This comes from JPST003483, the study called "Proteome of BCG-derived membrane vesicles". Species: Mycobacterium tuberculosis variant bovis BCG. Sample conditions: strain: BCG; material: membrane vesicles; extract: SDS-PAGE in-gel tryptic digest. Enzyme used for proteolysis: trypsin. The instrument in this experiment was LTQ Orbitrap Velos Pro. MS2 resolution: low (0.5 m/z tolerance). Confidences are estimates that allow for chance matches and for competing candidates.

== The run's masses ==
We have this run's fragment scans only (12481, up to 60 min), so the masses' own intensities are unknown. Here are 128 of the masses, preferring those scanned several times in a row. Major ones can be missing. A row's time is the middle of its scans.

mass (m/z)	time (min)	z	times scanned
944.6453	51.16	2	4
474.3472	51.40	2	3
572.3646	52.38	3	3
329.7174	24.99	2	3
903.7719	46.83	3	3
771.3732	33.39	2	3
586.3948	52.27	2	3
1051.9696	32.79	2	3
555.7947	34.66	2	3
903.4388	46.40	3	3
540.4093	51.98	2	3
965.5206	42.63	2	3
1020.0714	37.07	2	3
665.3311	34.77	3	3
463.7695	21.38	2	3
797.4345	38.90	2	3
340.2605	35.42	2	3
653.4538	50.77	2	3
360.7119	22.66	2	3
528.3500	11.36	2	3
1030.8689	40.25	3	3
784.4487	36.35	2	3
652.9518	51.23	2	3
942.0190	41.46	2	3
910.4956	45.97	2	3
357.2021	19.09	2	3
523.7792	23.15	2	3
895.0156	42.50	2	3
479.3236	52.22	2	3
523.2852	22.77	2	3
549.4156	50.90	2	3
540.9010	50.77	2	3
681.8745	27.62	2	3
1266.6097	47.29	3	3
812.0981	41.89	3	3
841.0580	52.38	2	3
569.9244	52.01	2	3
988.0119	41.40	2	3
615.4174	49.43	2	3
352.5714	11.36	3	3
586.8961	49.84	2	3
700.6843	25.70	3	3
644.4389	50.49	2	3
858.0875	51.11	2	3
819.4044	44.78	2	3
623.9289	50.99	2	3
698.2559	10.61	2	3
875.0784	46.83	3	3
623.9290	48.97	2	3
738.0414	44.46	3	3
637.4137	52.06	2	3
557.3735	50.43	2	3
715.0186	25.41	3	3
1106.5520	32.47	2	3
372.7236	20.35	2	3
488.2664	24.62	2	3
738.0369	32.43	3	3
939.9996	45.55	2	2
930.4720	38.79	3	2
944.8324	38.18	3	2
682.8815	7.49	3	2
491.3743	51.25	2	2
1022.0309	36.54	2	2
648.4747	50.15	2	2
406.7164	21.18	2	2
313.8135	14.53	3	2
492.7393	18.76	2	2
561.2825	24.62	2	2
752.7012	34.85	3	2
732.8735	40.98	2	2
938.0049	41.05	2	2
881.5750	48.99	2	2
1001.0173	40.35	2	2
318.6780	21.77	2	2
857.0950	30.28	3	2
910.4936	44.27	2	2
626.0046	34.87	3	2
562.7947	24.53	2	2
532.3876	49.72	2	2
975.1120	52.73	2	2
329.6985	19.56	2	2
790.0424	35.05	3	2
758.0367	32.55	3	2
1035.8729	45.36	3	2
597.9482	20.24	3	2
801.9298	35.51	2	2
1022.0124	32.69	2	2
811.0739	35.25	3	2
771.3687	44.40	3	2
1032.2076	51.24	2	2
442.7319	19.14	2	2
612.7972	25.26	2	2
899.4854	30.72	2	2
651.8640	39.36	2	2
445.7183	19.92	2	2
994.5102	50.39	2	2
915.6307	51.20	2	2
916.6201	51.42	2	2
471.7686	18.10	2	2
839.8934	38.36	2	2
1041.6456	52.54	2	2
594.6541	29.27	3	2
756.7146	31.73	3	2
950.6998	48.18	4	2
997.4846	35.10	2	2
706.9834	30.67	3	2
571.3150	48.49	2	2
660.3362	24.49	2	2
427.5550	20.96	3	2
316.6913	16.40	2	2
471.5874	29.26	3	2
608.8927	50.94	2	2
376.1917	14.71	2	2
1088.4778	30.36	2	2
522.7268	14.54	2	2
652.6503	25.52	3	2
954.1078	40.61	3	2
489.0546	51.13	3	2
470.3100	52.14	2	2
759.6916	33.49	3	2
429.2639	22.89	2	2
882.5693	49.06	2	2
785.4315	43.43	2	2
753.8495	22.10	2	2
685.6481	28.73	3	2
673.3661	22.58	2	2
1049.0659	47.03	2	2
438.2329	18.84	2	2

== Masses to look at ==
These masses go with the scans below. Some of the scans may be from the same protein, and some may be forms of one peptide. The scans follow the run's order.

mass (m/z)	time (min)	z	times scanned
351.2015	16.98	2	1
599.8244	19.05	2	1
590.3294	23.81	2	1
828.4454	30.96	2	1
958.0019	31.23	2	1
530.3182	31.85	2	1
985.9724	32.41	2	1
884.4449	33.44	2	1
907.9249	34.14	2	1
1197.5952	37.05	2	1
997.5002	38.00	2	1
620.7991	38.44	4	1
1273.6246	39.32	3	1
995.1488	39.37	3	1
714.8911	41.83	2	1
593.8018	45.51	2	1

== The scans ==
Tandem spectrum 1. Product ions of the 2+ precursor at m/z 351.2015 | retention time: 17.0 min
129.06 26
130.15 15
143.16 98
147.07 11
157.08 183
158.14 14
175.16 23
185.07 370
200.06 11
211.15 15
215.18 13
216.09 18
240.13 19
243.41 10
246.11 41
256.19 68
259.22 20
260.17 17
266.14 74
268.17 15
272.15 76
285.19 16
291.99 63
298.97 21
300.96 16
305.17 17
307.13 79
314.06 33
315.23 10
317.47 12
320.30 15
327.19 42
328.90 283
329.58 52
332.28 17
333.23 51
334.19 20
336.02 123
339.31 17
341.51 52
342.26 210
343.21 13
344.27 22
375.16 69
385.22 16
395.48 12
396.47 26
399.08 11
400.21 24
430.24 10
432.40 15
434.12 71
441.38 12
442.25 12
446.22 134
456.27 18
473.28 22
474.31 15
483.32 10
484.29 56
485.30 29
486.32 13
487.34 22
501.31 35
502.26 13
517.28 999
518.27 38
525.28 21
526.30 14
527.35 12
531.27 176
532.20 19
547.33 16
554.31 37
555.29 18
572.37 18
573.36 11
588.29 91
ID: LAAAEAR - firm, 98%
Annotated peaks: 517.28 (y5) | 185.07 (b2) | 342.26 (prec-H2O^2) | 157.08 (a2 or y1-H2O) | 446.22 (y4) | 588.29 (y6) | 375.16 (y3) | 256.19 (b3) | 327.19 (b4) | 246.11 (y2) | 518.27 (y5+i) | 175.16 (y1)

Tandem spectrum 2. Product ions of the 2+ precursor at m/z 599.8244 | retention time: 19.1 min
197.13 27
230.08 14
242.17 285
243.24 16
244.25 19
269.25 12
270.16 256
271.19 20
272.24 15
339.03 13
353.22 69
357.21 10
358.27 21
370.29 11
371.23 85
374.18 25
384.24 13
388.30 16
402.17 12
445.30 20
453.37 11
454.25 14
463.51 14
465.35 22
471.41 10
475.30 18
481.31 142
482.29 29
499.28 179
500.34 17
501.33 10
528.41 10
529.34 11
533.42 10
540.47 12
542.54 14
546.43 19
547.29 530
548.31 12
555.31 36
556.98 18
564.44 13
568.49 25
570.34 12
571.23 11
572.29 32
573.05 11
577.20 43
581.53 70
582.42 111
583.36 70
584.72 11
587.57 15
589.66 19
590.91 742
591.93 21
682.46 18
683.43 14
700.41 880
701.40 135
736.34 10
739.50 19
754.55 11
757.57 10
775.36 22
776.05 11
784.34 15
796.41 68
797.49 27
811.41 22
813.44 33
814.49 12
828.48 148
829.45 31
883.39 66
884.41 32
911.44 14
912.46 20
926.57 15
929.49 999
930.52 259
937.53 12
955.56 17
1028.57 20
ID: (+57.02)-LVTQPGTSNPK - fair, 80%
Annotated peaks: 929.49 (y9) | 700.41 (y7) | 590.91 (prec-H2O^2) | 242.17 (a2) | 930.52 (y9+i) | 270.16 (b2) | 499.28 (b4) | 828.48 (y8) | 481.31 (b4-H2O) | 701.40 (y7+i) | 371.23 (b3) | 353.22 (b3-H2O) | 813.44 (a8) | 829.45 (y8+i) | 811.41 (y8-NH3) | 465.35 (y9^2) | 358.27 (y3) | 1028.57 (y10) | 500.34 (b4+i)

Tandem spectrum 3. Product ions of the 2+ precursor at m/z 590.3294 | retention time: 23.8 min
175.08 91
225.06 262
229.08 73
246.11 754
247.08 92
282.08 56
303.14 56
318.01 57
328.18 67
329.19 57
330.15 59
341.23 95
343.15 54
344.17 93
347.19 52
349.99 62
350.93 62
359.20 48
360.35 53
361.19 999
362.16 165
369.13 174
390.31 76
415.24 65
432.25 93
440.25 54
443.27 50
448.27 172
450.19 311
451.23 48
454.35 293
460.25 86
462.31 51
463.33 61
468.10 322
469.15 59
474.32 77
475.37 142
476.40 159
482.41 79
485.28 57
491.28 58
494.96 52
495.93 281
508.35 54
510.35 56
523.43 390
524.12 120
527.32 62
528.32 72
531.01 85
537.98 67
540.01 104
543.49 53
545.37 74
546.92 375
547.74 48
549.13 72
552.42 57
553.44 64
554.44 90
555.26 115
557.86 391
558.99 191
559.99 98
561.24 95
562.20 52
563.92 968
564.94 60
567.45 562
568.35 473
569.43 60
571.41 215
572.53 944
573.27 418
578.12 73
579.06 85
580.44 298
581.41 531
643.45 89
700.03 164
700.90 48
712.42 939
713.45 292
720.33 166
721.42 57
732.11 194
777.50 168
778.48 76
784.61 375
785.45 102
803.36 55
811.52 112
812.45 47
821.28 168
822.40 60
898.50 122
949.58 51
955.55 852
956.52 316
ID: SHGSVPIVVER - firm, 99%
Annotated peaks: 712.42 (y6) | 955.55 (y9) | 581.41 (prec-H2O^2) | 546.92 (y10^2) | 468.10 (b5) | 956.52 (y9+i) | 450.19 (b5-H2O or y8^2) | 713.45 (y6+i) | 225.06 (b2) | 369.13 (b4) | 777.50 (b8) | 898.50 (y8) | 811.52 (y7) | 341.23 (a4) | 175.08 (y1) | 778.48 (b8+i) | 469.15 (b5+i) | 485.28 (y4-NH3) | 282.08 (b3) | 812.45 (y7+i)

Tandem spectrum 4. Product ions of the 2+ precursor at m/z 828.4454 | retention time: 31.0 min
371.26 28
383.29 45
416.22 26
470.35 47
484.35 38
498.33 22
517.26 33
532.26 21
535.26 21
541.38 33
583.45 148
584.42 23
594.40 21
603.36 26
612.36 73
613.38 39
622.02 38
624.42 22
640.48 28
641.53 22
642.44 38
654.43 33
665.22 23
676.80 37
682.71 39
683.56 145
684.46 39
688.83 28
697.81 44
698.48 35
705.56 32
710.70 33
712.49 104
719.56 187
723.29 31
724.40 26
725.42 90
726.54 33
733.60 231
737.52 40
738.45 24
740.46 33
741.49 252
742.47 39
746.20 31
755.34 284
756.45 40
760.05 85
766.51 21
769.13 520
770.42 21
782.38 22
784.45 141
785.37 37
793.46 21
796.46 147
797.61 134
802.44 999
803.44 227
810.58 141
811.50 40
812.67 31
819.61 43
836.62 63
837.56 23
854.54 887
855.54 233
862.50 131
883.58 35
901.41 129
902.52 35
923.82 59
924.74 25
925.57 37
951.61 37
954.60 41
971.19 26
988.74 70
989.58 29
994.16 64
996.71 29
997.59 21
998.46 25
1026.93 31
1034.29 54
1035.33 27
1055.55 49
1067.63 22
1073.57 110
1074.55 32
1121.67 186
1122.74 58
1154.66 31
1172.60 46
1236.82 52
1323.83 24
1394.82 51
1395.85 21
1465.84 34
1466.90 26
ID: IKEIVGDVPGIDSAAAT - firm, 99%
Annotated peaks: 802.44 (y9) | 854.54 (b8) | 769.13 (b16^2) | 755.34 (b7) | 855.54 (b8+i) | 733.60 (b15^2) | 803.44 (y9+i) | 1121.67 (b11) | 583.45 (b5) | 784.45 (y9-H2O) | 901.41 (y10) | 1073.57 (y12) | 760.05 (b16-H2O^2) | 612.36 (a6) | 836.62 (b8-H2O) | 1122.74 (b11+i) | 1236.82 (b12) | 1394.82 (b14) | 1055.55 (y12-H2O) | 1172.60 (y13) | 756.45 (b7+i) | 737.52 (b7-H2O) | 484.35 (b4) | 785.37 (y9-H2O+i) | 951.61 (b9) | 883.58 (y10-H2O) | 902.52 (y10+i) | 1465.84 (b15) | 517.26 (y6-H2O) | 1074.55 (y12+i) | 1154.66 (y13-H2O) | 640.48 (b6) | 371.26 (b3) | 1466.90 (b15+i) | 1323.83 (b13) | 584.42 (b5+i) | 535.26 (y6) | 1395.85 (b14+i)

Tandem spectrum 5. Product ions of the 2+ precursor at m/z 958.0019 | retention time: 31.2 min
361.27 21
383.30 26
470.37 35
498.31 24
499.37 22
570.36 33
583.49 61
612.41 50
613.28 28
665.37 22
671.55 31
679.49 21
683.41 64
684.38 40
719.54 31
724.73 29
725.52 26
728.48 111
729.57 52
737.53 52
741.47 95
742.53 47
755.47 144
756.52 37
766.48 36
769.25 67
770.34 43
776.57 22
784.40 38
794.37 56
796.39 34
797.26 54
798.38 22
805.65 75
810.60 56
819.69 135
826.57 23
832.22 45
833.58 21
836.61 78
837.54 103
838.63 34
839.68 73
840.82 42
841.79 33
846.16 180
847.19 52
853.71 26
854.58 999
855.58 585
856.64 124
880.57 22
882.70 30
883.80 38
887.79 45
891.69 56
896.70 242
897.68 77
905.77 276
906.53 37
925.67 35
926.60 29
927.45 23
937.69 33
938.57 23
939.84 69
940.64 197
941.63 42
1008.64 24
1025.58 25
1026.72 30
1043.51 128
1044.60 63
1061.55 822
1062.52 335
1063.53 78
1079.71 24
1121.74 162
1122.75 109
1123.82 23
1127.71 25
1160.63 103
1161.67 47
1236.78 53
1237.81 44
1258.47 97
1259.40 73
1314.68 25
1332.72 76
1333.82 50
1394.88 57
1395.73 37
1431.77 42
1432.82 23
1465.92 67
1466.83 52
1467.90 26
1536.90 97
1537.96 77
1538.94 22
Relative to scan 4, the neutral mass is about 259.11 Da heavier. Shared peaks include that scan's b5, b7, b8, b11, b12, b14 and b15. Shifted by that mass: scan 4's y6 to 794.37 (y9 here), y9 to 1061.55 (y12 here), y10 to 1160.63 (y13 here), y12 to 1332.72 (y15 here), y13 to 1431.77 (y16 here).
ID: IKEIVGDVPGIDSAAATATS - firm, 99%
Annotated peaks: 854.58 (b8) | 1061.55 (y12) | 855.58 (b8+i) | 1062.52 (y12+i) | 905.77 (b19^2) | 896.70 (b19-H2O^2) | 846.16 (b18-H2O^2) | 1121.74 (b11) | 755.47 (b7) | 819.69 (b17^2) | 1043.51 (y12-H2O) | 1122.75 (b11+i) | 1160.63 (y13) | 837.54 (b8-NH3) | 1536.90 (b16) | 836.61 (b8-H2O) | 1537.96 (b16+i) | 1332.72 (y15) | 1465.92 (b15) | 1044.60 (y12-H2O+i) | 583.49 (b5) | 1394.88 (b14) | 794.37 (y9) | 1236.78 (b12) | 737.53 (b7-H2O) | 1466.83 (b15+i) | 612.41 (a6) | 1333.82 (y15+i) | 1161.67 (y13+i) | 1237.81 (b12+i) | 1431.77 (y16) | 756.52 (b7+i) | 1395.73 (b14+i) | 838.63 (b8-NH3+i) | 1314.68 (y15-H2O) | 1008.64 (b10) | 1432.82 (y16+i) | 826.57 (a8) | 361.27 (y4-H2O) | 679.49 (y8)

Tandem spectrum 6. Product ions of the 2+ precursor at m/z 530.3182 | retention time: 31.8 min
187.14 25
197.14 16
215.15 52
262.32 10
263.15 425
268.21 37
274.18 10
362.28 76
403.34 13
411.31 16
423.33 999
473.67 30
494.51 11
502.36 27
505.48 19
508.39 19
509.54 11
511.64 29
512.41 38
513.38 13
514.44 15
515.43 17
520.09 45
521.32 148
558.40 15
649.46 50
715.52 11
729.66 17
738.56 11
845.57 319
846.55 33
ID: ITPVFVEVR - good, 90%
Annotated peaks: 423.33 (y7^2) | 845.57 (y7) | 521.32 (prec-H2O^2) | 215.15 (b2) | 649.46 (y5) | 846.55 (y7+i) | 502.36 (y4) | 187.14 (a2) | 411.31 (b4) | 558.40 (b5) | 403.34 (y3)

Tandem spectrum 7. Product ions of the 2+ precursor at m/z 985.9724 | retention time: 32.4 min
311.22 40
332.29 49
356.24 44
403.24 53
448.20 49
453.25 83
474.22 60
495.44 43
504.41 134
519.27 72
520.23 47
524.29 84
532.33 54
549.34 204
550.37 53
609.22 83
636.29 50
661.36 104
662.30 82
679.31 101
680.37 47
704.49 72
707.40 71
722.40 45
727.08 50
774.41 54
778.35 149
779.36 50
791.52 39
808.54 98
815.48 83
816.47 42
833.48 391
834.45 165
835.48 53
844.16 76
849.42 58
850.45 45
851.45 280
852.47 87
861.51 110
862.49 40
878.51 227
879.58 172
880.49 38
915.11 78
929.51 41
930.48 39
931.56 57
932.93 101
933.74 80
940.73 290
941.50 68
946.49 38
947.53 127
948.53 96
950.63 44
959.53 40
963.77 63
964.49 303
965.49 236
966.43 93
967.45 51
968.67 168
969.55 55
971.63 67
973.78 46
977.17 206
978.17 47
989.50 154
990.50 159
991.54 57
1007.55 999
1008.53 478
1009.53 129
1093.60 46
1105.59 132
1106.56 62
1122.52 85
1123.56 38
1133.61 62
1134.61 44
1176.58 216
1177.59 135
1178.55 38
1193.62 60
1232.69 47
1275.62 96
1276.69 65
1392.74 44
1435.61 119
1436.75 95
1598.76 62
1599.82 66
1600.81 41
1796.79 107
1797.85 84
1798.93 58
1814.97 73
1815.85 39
ID: AAAAAYC(+57.02)VADESIEAFRR - firm, 99%
Annotated peaks: 1007.55 (y8) | 1008.53 (y8+i) | 964.49 (b10) | 965.49 (b10+i) | 878.51 (y7) | 1176.58 (y10-NH3) | 977.17 (prec-H2O^2) | 549.34 (y4) | 990.50 (y8-NH3) | 989.50 (y8-H2O) | 778.35 (b8) | 1177.59 (y10-NH3+i) | 1105.59 (y9-NH3) | 1435.61 (y12-NH3) | 861.51 (y7-NH3) | 1796.79 (b17) | 661.36 (y5-NH3 or b7-H2O) | 679.31 (b7) | 808.54 (y13^2) | 1275.62 (b13-H2O or y11-NH3) | 1436.75 (y12-NH3+i) | 1122.52 (y9) | 1797.85 (b17+i) | 915.11 (y16^2) | 519.27 (b6) | 1599.82 (y13-NH3+i) | 1598.76 (y13-NH3) | 1106.56 (y9-NH3+i) | 1193.62 (y10) | 849.42 (b9) | 991.54 (y8-NH3+i) | 532.33 (y4-NH3) | 774.41 (y6-NH3) | 550.37 (y4+i) | 779.36 (b8+i) | 680.37 (b7+i) | 1093.60 (b11) | 356.24 (b5) | 950.63 (y17^2) | 862.49 (y7-NH3+i) | 791.52 (y6) | 946.49 (b10-H2O) | 1123.56 (y9+i)

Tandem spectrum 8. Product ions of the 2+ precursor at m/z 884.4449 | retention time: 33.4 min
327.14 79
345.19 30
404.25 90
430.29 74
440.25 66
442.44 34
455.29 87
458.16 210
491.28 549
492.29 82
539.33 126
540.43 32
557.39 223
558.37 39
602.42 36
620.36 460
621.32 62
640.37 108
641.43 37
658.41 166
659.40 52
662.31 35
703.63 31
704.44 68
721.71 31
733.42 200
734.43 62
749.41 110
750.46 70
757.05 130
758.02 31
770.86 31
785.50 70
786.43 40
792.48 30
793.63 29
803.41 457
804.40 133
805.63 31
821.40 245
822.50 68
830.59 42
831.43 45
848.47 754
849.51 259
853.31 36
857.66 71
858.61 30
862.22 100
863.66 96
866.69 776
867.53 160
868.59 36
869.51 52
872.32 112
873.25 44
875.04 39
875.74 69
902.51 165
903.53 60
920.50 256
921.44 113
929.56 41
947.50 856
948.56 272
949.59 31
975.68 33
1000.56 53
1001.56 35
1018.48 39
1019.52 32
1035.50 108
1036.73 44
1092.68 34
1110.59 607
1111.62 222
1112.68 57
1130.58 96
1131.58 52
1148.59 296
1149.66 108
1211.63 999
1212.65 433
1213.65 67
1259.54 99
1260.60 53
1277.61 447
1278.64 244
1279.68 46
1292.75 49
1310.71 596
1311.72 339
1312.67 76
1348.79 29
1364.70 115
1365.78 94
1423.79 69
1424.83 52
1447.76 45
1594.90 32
ID: DGTAIVTYVDIESTQR - firm, 99%
Annotated peaks: 1211.63 (y10) | 947.50 (y8) | 848.47 (y7) | 1110.59 (y9) | 1310.71 (y11) | 491.28 (y4) | 620.36 (y5) | 803.41 (b8-H2O) | 1277.61 (b12) | 1212.65 (y10+i) | 1311.72 (y11+i) | 1148.59 (b11) | 948.56 (y8+i) | 849.51 (y7+i) | 920.50 (b9) | 821.40 (b8) | 1278.64 (b12+i) | 557.39 (b6) | 1111.62 (y9+i) | 458.16 (b5) | 733.42 (y6) | 658.41 (b7) | 902.51 (b9-H2O) | 804.40 (b8-H2O+i) | 539.33 (b6-H2O) | 1364.70 (b13) | 921.44 (b9+i) | 1035.50 (b10) | 1149.66 (b11+i) | 640.37 (b7-H2O) | 1130.58 (b11-H2O) | 1365.78 (b13+i) | 404.25 (y3) | 492.29 (y4+i) | 327.14 (b4-H2O) | 430.29 (a5) | 1423.79 (y12) | 822.50 (b8+i) | 440.25 (b5-H2O) | 621.32 (y5+i) | 734.43 (y6+i) | 903.53 (b9-H2O+i) | 1131.58 (b11-H2O+i) | 1424.83 (y12+i) | 659.40 (b7+i) | 1292.75 (y11-H2O) | 1447.76 (b14-H2O) | 831.43 (y7-NH3) | 929.56 (y8-H2O) | 558.37 (b6+i) | 641.43 (b7-H2O+i) | 540.43 (b6-H2O+i) | 345.19 (b4)

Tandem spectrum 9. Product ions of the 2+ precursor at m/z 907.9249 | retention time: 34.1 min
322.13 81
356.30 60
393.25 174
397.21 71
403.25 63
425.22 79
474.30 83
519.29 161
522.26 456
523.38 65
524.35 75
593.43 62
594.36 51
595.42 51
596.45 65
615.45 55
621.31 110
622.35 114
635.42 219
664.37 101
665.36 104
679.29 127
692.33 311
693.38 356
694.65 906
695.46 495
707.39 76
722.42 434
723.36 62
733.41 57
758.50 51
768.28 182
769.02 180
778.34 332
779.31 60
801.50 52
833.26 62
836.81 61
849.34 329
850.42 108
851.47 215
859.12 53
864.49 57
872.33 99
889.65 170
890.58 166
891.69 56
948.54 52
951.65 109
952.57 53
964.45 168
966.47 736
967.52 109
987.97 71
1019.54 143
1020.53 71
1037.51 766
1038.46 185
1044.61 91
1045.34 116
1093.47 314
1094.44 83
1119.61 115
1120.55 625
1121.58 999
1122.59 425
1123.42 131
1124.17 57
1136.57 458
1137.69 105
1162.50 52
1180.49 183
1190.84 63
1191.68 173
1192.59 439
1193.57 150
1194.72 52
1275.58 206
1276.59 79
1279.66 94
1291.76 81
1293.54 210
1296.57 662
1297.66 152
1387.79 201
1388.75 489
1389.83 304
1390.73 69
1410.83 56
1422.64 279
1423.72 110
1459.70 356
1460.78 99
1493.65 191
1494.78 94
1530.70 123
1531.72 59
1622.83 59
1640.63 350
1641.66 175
Relative to scan 7, the neutral mass is about 156.10 Da lighter. Shared peaks include that scan's b5, b6, b7, b8, b9, b10 and b11. Moved by the same mass: that scan's b17 to 1640.63 (b16 here), y4 to 393.25 (y3 here), y6 to 635.42 (y5 here), y7 to 722.42 (y6 here), y8 to 851.47 (y7 here).
ID: AAAAAYC(+57.02)VADESIEAFR - firm, 99%
Annotated peaks: 1037.51 (y9) | 966.47 (y8) | 1296.57 (y11) | 1136.57 (y10) | 522.26 (y4) | 722.42 (y6) | 1459.70 (y12) | 1640.63 (b16) | 778.34 (b8) | 849.34 (b9) | 1093.47 (b11) | 1422.64 (b14) | 635.42 (y5) | 851.47 (y7) | 1293.54 (b13) | 1275.58 (b13-H2O) | 1493.65 (b15) | 1038.46 (y9+i) | 1180.49 (b12) | 1641.66 (b16+i) | 393.25 (y3) | 964.45 (b10) | 519.29 (b6) | 1297.66 (y11+i) | 1019.54 (y9-H2O) | 679.29 (b7) | 1530.70 (y13) | 1119.61 (y10-NH3) | 1423.72 (b14+i) | 967.52 (y8+i) | 850.42 (b9+i) | 1137.69 (y10+i) | 872.33 (y16^2) | 1460.78 (y12+i) | 1494.78 (b15+i) | 1279.66 (y11-NH3) | 1094.44 (b11+i) | 322.13 (y2) | 523.38 (y4+i) | 723.36 (y6+i) | 836.81 (y15^2) | 779.31 (b8+i) | 356.30 (b5) | 1622.83 (b16-H2O) | 1531.72 (y13+i) | 1162.50 (b12-H2O) | 801.50 (y14^2) | 948.54 (y8-H2O)

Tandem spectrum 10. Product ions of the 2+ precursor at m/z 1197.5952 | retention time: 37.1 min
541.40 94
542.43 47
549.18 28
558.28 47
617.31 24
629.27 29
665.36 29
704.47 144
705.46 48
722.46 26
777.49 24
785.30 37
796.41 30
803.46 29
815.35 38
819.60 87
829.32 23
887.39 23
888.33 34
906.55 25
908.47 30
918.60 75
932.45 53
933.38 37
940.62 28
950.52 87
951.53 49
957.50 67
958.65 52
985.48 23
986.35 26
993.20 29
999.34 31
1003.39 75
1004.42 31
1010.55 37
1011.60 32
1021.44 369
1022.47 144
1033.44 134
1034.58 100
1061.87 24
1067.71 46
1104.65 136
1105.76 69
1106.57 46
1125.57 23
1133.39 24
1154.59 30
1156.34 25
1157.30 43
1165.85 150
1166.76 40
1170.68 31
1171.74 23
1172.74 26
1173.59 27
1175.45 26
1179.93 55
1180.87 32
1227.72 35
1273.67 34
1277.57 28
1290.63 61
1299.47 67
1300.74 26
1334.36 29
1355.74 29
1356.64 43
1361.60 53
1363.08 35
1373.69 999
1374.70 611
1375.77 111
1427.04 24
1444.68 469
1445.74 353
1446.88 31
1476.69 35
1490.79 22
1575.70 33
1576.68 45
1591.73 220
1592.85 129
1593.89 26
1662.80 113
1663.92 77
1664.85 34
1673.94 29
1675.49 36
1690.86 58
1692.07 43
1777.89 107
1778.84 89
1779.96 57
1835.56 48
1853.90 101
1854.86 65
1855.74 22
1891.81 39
ID: FLDQLDAM(+15.99)APATADVDYPLLAK - firm, 99%
Annotated peaks: 1373.69 (y13) | 1374.70 (y13+i) | 1444.68 (y14) | 1021.44 (b9) | 1445.74 (y14+i) | 1591.73 (y15) | 704.47 (y6) | 1022.47 (b9+i) | 1104.65 (y10) | 1033.44 (y9) | 1592.85 (y15+i) | 1662.80 (y16) | 1777.89 (y17) | 1853.90 (b17) | 1034.58 (y9+i) | 541.40 (y5) | 1778.84 (y17+i) | 819.60 (y7) | 950.52 (b8) | 1663.92 (y16+i) | 1003.39 (b9-H2O) | 918.60 (y8) | 1105.76 (y10+i) | 1854.86 (b17+i) | 1290.63 (b12) | 1690.86 (b16) | 1361.60 (b13) | 932.45 (b8-H2O) | 951.53 (b8+i) | 705.46 (y6+i) | 785.30 (b7-H2O) | 1476.69 (b14) | 1273.67 (b12-NH3) | 1575.70 (b15) | 803.46 (b7) | 1355.74 (y13-H2O) | 617.31 (b5)

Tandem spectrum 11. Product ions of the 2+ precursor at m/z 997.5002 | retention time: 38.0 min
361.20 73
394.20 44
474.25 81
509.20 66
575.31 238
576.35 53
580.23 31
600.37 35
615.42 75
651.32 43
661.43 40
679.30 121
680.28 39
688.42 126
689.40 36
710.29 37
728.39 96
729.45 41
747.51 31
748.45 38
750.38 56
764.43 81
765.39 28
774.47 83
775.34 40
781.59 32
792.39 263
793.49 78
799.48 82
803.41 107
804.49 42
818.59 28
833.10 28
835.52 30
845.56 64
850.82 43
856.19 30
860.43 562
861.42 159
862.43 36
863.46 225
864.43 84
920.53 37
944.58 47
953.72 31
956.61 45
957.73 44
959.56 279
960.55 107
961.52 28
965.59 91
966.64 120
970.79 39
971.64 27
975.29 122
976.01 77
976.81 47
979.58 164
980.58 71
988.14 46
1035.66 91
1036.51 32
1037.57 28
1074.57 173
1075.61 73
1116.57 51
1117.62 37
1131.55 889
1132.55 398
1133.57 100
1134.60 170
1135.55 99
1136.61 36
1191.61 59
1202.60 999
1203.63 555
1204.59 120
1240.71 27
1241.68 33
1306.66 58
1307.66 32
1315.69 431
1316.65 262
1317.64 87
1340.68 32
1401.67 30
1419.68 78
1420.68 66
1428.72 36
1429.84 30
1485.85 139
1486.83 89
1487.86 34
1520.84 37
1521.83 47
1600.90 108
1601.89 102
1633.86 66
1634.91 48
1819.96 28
ID: M(+15.99)FVDGLIAGDVGDITLGER - firm, 99%
Annotated peaks: 1202.60 (y12) | 1131.55 (y11) | 860.43 (y8) | 1203.63 (y12+i) | 1315.69 (y13) | 1132.55 (y11+i) | 959.56 (y9) | 792.39 (b7) | 1316.65 (y13+i) | 575.31 (y5) | 863.46 (b8) | 1074.57 (y10) | 1134.60 (b11) | 861.42 (y8+i) | 1485.85 (y15) | 688.42 (y6) | 679.30 (b6) | 1600.90 (y16) | 960.55 (y9+i) | 803.41 (y7) | 1601.89 (y16+i) | 1135.55 (b11+i) | 1486.83 (y15+i) | 864.43 (b8+i) | 774.47 (b7-H2O) | 474.25 (y4) | 764.43 (a7) | 1419.68 (b14) | 793.49 (b7+i) | 1075.61 (y10+i) | 361.20 (y3) | 1420.68 (b14+i) | 1633.86 (b16) | 509.20 (b4) | 845.56 (b8-H2O) | 1191.61 (b12) | 1306.66 (b13) | 576.35 (y5+i) | 1116.57 (b11-H2O) | 1634.91 (b16+i) | 394.20 (b3) | 651.32 (a6) | 804.49 (y7+i) | 661.43 (b6-H2O) | 680.28 (b6+i) | 920.53 (b9) | 1117.62 (b11-H2O+i) | 1520.84 (b15) | 1428.72 (y14) | 689.40 (y6+i) | 1307.66 (b13+i) | 1401.67 (b14-H2O) | 1429.84 (y14+i) | 835.52 (a8) | 1819.96 (b18)

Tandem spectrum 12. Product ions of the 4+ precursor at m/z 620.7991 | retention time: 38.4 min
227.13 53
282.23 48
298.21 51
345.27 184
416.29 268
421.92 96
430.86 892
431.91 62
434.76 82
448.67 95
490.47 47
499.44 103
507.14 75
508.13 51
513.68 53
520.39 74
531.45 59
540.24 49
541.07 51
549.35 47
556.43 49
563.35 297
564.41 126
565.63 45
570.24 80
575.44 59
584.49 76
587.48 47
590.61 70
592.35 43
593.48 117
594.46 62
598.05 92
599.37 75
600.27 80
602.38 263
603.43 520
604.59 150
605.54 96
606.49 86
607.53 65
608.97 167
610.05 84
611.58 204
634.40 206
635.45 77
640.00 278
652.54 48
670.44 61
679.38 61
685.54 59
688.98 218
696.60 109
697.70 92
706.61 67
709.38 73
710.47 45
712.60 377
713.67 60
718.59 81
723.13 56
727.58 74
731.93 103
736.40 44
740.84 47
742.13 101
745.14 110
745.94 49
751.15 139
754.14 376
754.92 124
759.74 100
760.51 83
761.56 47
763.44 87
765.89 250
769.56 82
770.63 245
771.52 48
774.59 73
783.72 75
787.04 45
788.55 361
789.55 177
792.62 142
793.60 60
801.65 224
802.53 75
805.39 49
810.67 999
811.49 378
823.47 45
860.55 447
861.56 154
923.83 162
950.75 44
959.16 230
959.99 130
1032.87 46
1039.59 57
ID: unknown

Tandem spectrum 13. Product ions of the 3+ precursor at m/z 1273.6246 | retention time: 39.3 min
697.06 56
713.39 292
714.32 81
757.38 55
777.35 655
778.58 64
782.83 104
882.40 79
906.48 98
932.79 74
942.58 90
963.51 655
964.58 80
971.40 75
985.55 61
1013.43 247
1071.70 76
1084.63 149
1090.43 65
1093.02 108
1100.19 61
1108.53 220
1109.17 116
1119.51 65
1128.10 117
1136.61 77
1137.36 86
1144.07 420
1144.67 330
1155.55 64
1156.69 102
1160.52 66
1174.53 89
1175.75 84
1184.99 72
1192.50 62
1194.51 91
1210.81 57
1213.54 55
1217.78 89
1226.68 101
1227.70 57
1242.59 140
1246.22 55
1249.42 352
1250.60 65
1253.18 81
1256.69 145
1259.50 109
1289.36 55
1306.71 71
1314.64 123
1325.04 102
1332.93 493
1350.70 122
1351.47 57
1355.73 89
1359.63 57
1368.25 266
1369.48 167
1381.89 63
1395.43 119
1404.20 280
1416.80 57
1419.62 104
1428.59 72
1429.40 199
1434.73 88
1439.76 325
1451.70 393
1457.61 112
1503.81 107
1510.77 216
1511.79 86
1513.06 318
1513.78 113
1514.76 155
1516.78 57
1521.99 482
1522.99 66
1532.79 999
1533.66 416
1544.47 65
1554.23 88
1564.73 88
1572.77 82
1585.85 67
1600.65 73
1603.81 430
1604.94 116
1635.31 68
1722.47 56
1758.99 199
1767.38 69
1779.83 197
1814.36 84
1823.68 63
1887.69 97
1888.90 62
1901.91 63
ID: VADSDLIDIAAAETM(+15.99)APDQVVLITTGTQGEPM(+15.99)SALSR - good, 90%
Annotated peaks: 1532.79 (b15) | 777.35 (y7) | 963.51 (y9) | 1332.93 (y25^2) | 1521.99 (b30^2) | 1603.81 (b16) | 1144.07 (y22^2) | 1533.66 (b15+i) | 1451.70 (y14) | 1513.06 (b30-H2O^2) | 1368.25 (y26^2) | 1108.53 (y21^2) | 1514.76 (b15-H2O) | 1084.63 (b11) | 1256.69 (a13) | 1314.64 (b26^2) | 1350.70 (y13) | 1128.10 (b22^2) | 1604.94 (b16+i) | 906.48 (y8) | 942.58 (b9) | 1217.78 (y23^2) | 1355.73 (b27-H2O^2) | 1434.73 (y14-NH3) | 1564.73 (y15) | 964.58 (y9+i) | 1071.70 (b21^2) | 1767.38 (y34^2) | 1585.85 (b16-H2O) | 1155.55 (b12) | 1192.50 (y11) | 985.55 (a10)

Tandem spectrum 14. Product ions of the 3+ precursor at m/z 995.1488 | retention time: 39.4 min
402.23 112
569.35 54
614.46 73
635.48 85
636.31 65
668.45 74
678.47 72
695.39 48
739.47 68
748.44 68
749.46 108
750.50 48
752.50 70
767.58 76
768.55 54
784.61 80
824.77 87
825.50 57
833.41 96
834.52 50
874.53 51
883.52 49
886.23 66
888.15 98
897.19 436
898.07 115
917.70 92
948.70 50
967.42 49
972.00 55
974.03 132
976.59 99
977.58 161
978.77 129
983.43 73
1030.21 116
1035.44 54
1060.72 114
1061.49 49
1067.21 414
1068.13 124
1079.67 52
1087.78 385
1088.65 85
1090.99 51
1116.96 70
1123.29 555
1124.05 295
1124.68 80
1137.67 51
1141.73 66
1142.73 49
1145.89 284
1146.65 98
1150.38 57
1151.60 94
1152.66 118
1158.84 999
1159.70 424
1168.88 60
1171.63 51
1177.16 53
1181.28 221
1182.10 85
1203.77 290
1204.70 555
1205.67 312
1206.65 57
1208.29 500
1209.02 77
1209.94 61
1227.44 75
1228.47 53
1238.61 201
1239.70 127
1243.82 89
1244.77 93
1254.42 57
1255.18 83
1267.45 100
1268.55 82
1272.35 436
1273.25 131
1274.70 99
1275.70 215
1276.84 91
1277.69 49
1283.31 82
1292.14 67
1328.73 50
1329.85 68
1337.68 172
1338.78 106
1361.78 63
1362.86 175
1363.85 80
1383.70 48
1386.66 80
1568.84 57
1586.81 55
ID: LVDIGAVAADYTM(+15.99)VAILDSASNQHYSSR - good, 90%
Annotated peaks: 1158.84 (y21^2) | 1123.29 (y20^2) | 1208.29 (y22^2) | 1272.35 (y24^2) | 1087.78 (y19^2) | 1030.21 (y18^2) | 1243.82 (y23^2) | 824.77 (y15^2) | 668.45 (b7) | 739.47 (b8) | 1361.78 (b26^2) | 569.35 (b6) | 1171.63 (b12-H2O) | 948.70 (y17^2) | 1328.73 (y25^2)

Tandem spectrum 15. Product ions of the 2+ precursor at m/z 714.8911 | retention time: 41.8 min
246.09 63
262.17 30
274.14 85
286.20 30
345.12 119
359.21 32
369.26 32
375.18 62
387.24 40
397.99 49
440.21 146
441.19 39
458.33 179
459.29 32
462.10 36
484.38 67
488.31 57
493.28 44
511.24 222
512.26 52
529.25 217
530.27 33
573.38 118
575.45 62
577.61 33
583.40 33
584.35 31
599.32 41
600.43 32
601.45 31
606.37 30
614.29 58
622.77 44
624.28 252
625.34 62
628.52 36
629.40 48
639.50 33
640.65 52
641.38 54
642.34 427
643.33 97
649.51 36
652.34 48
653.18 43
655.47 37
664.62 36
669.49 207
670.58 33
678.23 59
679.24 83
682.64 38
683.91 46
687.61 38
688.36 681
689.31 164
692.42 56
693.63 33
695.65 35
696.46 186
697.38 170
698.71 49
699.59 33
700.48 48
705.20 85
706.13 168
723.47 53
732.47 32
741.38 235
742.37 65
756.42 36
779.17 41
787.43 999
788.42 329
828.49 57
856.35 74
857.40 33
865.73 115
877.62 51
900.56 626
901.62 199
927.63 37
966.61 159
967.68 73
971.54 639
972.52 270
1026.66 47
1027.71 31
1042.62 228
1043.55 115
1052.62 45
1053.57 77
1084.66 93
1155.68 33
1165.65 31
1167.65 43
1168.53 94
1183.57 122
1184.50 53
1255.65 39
ID: TGDLAALVDDLVAR - firm, 99%
Annotated peaks: 787.43 (y7) | 688.36 (y6) | 971.54 (y9) | 900.56 (y8) | 642.34 (b7) | 788.42 (y7+i) | 972.52 (y9+i) | 624.28 (b7-H2O) | 741.38 (b8) | 1042.62 (y10) | 511.24 (b6-H2O) | 529.25 (b6) | 901.62 (y8+i) | 458.33 (y4) | 706.13 (prec-H2O^2) | 689.31 (y6+i) | 440.21 (b5-H2O) | 1183.57 (b12) | 345.12 (y3) | 573.38 (y5) | 1043.55 (y10+i) | 643.33 (b7+i) | 1084.66 (b11) | 274.14 (b3) | 856.35 (b9) | 742.37 (b8+i) | 625.34 (b7-H2O+i) | 828.49 (a9) | 723.47 (b8-H2O) | 1184.50 (b12+i) | 387.24 (b4) | 441.19 (b5-H2O+i) | 530.27 (b6+i) | 1155.68 (y11) | 857.40 (b9+i) | 369.26 (b4-H2O) | 359.21 (a4) | 459.29 (y4+i) | 1165.65 (b12-H2O)

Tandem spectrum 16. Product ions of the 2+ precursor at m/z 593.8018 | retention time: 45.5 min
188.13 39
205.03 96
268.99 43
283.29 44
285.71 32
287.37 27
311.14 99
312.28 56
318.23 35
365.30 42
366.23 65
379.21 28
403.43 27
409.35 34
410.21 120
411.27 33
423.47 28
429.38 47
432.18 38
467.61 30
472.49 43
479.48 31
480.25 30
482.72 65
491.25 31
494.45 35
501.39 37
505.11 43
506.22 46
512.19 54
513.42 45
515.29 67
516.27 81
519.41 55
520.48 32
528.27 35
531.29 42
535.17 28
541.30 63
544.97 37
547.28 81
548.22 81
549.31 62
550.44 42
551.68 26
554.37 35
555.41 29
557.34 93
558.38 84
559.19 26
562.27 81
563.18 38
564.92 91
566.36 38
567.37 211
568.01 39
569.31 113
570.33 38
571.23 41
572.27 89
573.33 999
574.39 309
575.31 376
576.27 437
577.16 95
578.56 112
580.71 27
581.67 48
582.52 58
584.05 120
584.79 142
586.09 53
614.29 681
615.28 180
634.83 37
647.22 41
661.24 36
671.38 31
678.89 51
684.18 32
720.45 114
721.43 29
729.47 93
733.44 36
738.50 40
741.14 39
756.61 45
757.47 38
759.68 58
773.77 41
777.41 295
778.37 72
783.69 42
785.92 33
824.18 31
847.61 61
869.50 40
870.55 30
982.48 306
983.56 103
ID: YFVGFGPTLW - firm, 99%
Annotated peaks: 573.33 (y5) | 614.29 (b5) | 574.39 (y5+i) | 982.48 (b9) | 777.41 (y7) | 615.28 (b5+i) | 584.79 (prec-H2O^2) | 410.21 (b3) | 720.45 (y6) | 983.56 (b9+i) | 311.14 (b2) | 205.03 (y1) | 516.27 (y4) | 778.37 (y7+i) | 869.50 (b8) | 318.23 (y2) | 411.27 (b3+i) | 671.38 (b6) | 721.43 (y6+i)

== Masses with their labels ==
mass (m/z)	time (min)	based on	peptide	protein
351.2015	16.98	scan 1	LAAAEAR	atpFH (or a close relative)
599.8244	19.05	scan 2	(+57.02)-LVTQPGTSNPK (uncertain)	U0002a (Q50448), if the peptide is right
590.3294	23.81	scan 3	SHGSVPIVVER	rip1
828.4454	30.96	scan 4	IKEIVGDVPGIDSAAAT	U0002a (Q50448)
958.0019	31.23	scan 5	IKEIVGDVPGIDSAAATATS	U0002a (Q50448)
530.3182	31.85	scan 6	ITPVFVEVR	rnj
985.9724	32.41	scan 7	AAAAAYC(+57.02)VADESIEAFRR	U0002a (Q50448)
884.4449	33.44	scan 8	DGTAIVTYVDIESTQR	rip1
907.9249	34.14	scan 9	AAAAAYC(+57.02)VADESIEAFR	U0002a (Q50448)
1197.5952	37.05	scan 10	FLDQLDAM(+15.99)APATADVDYPLLAK	atpFH
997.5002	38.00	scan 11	M(+15.99)FVDGLIAGDVGDITLGER	rnj
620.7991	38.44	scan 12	not assigned	-
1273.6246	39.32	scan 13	VADSDLIDIAAAETM(+15.99)APDQVVLITTGTQGEPM(+15.99)SALSR	rnj
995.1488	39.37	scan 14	LVDIGAVAADYTM(+15.99)VAILDSASNQHYSSR	U0002a (Q50448)
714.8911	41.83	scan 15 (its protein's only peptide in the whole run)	TGDLAALVDDLVAR	nrp (rests on one peptide)
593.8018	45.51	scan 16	YFVGFGPTLW	rip1

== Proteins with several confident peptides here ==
- Scans 1 and 10: 2 peptides of ATP synthase subunit b-delta (atpFH, P9WPV3). These scans cover residues 150-171 and 437-443 of its 446 residues. 1 of the peptides could also come from a close relative.
- Scans 3, 8 and 16: 3 peptides of Zinc metalloprotease Rip1 (rip1, P9WHS3). These scans cover residues 39-48 and 191-217 of its 404 residues.
- Scans 4, 5, 7, 9 and 14: 5 peptides of U0002a (Q50448). These scans cover residues 150-195 and 280-299 of its 299 residues. Scan 2 may belong here too.
- Scans 6, 11 and 13: 3 peptides of Ribonuclease J (rnj, P9WGZ9). These scans cover residues 121-129, 281-317 and 447-465 of its 558 residues.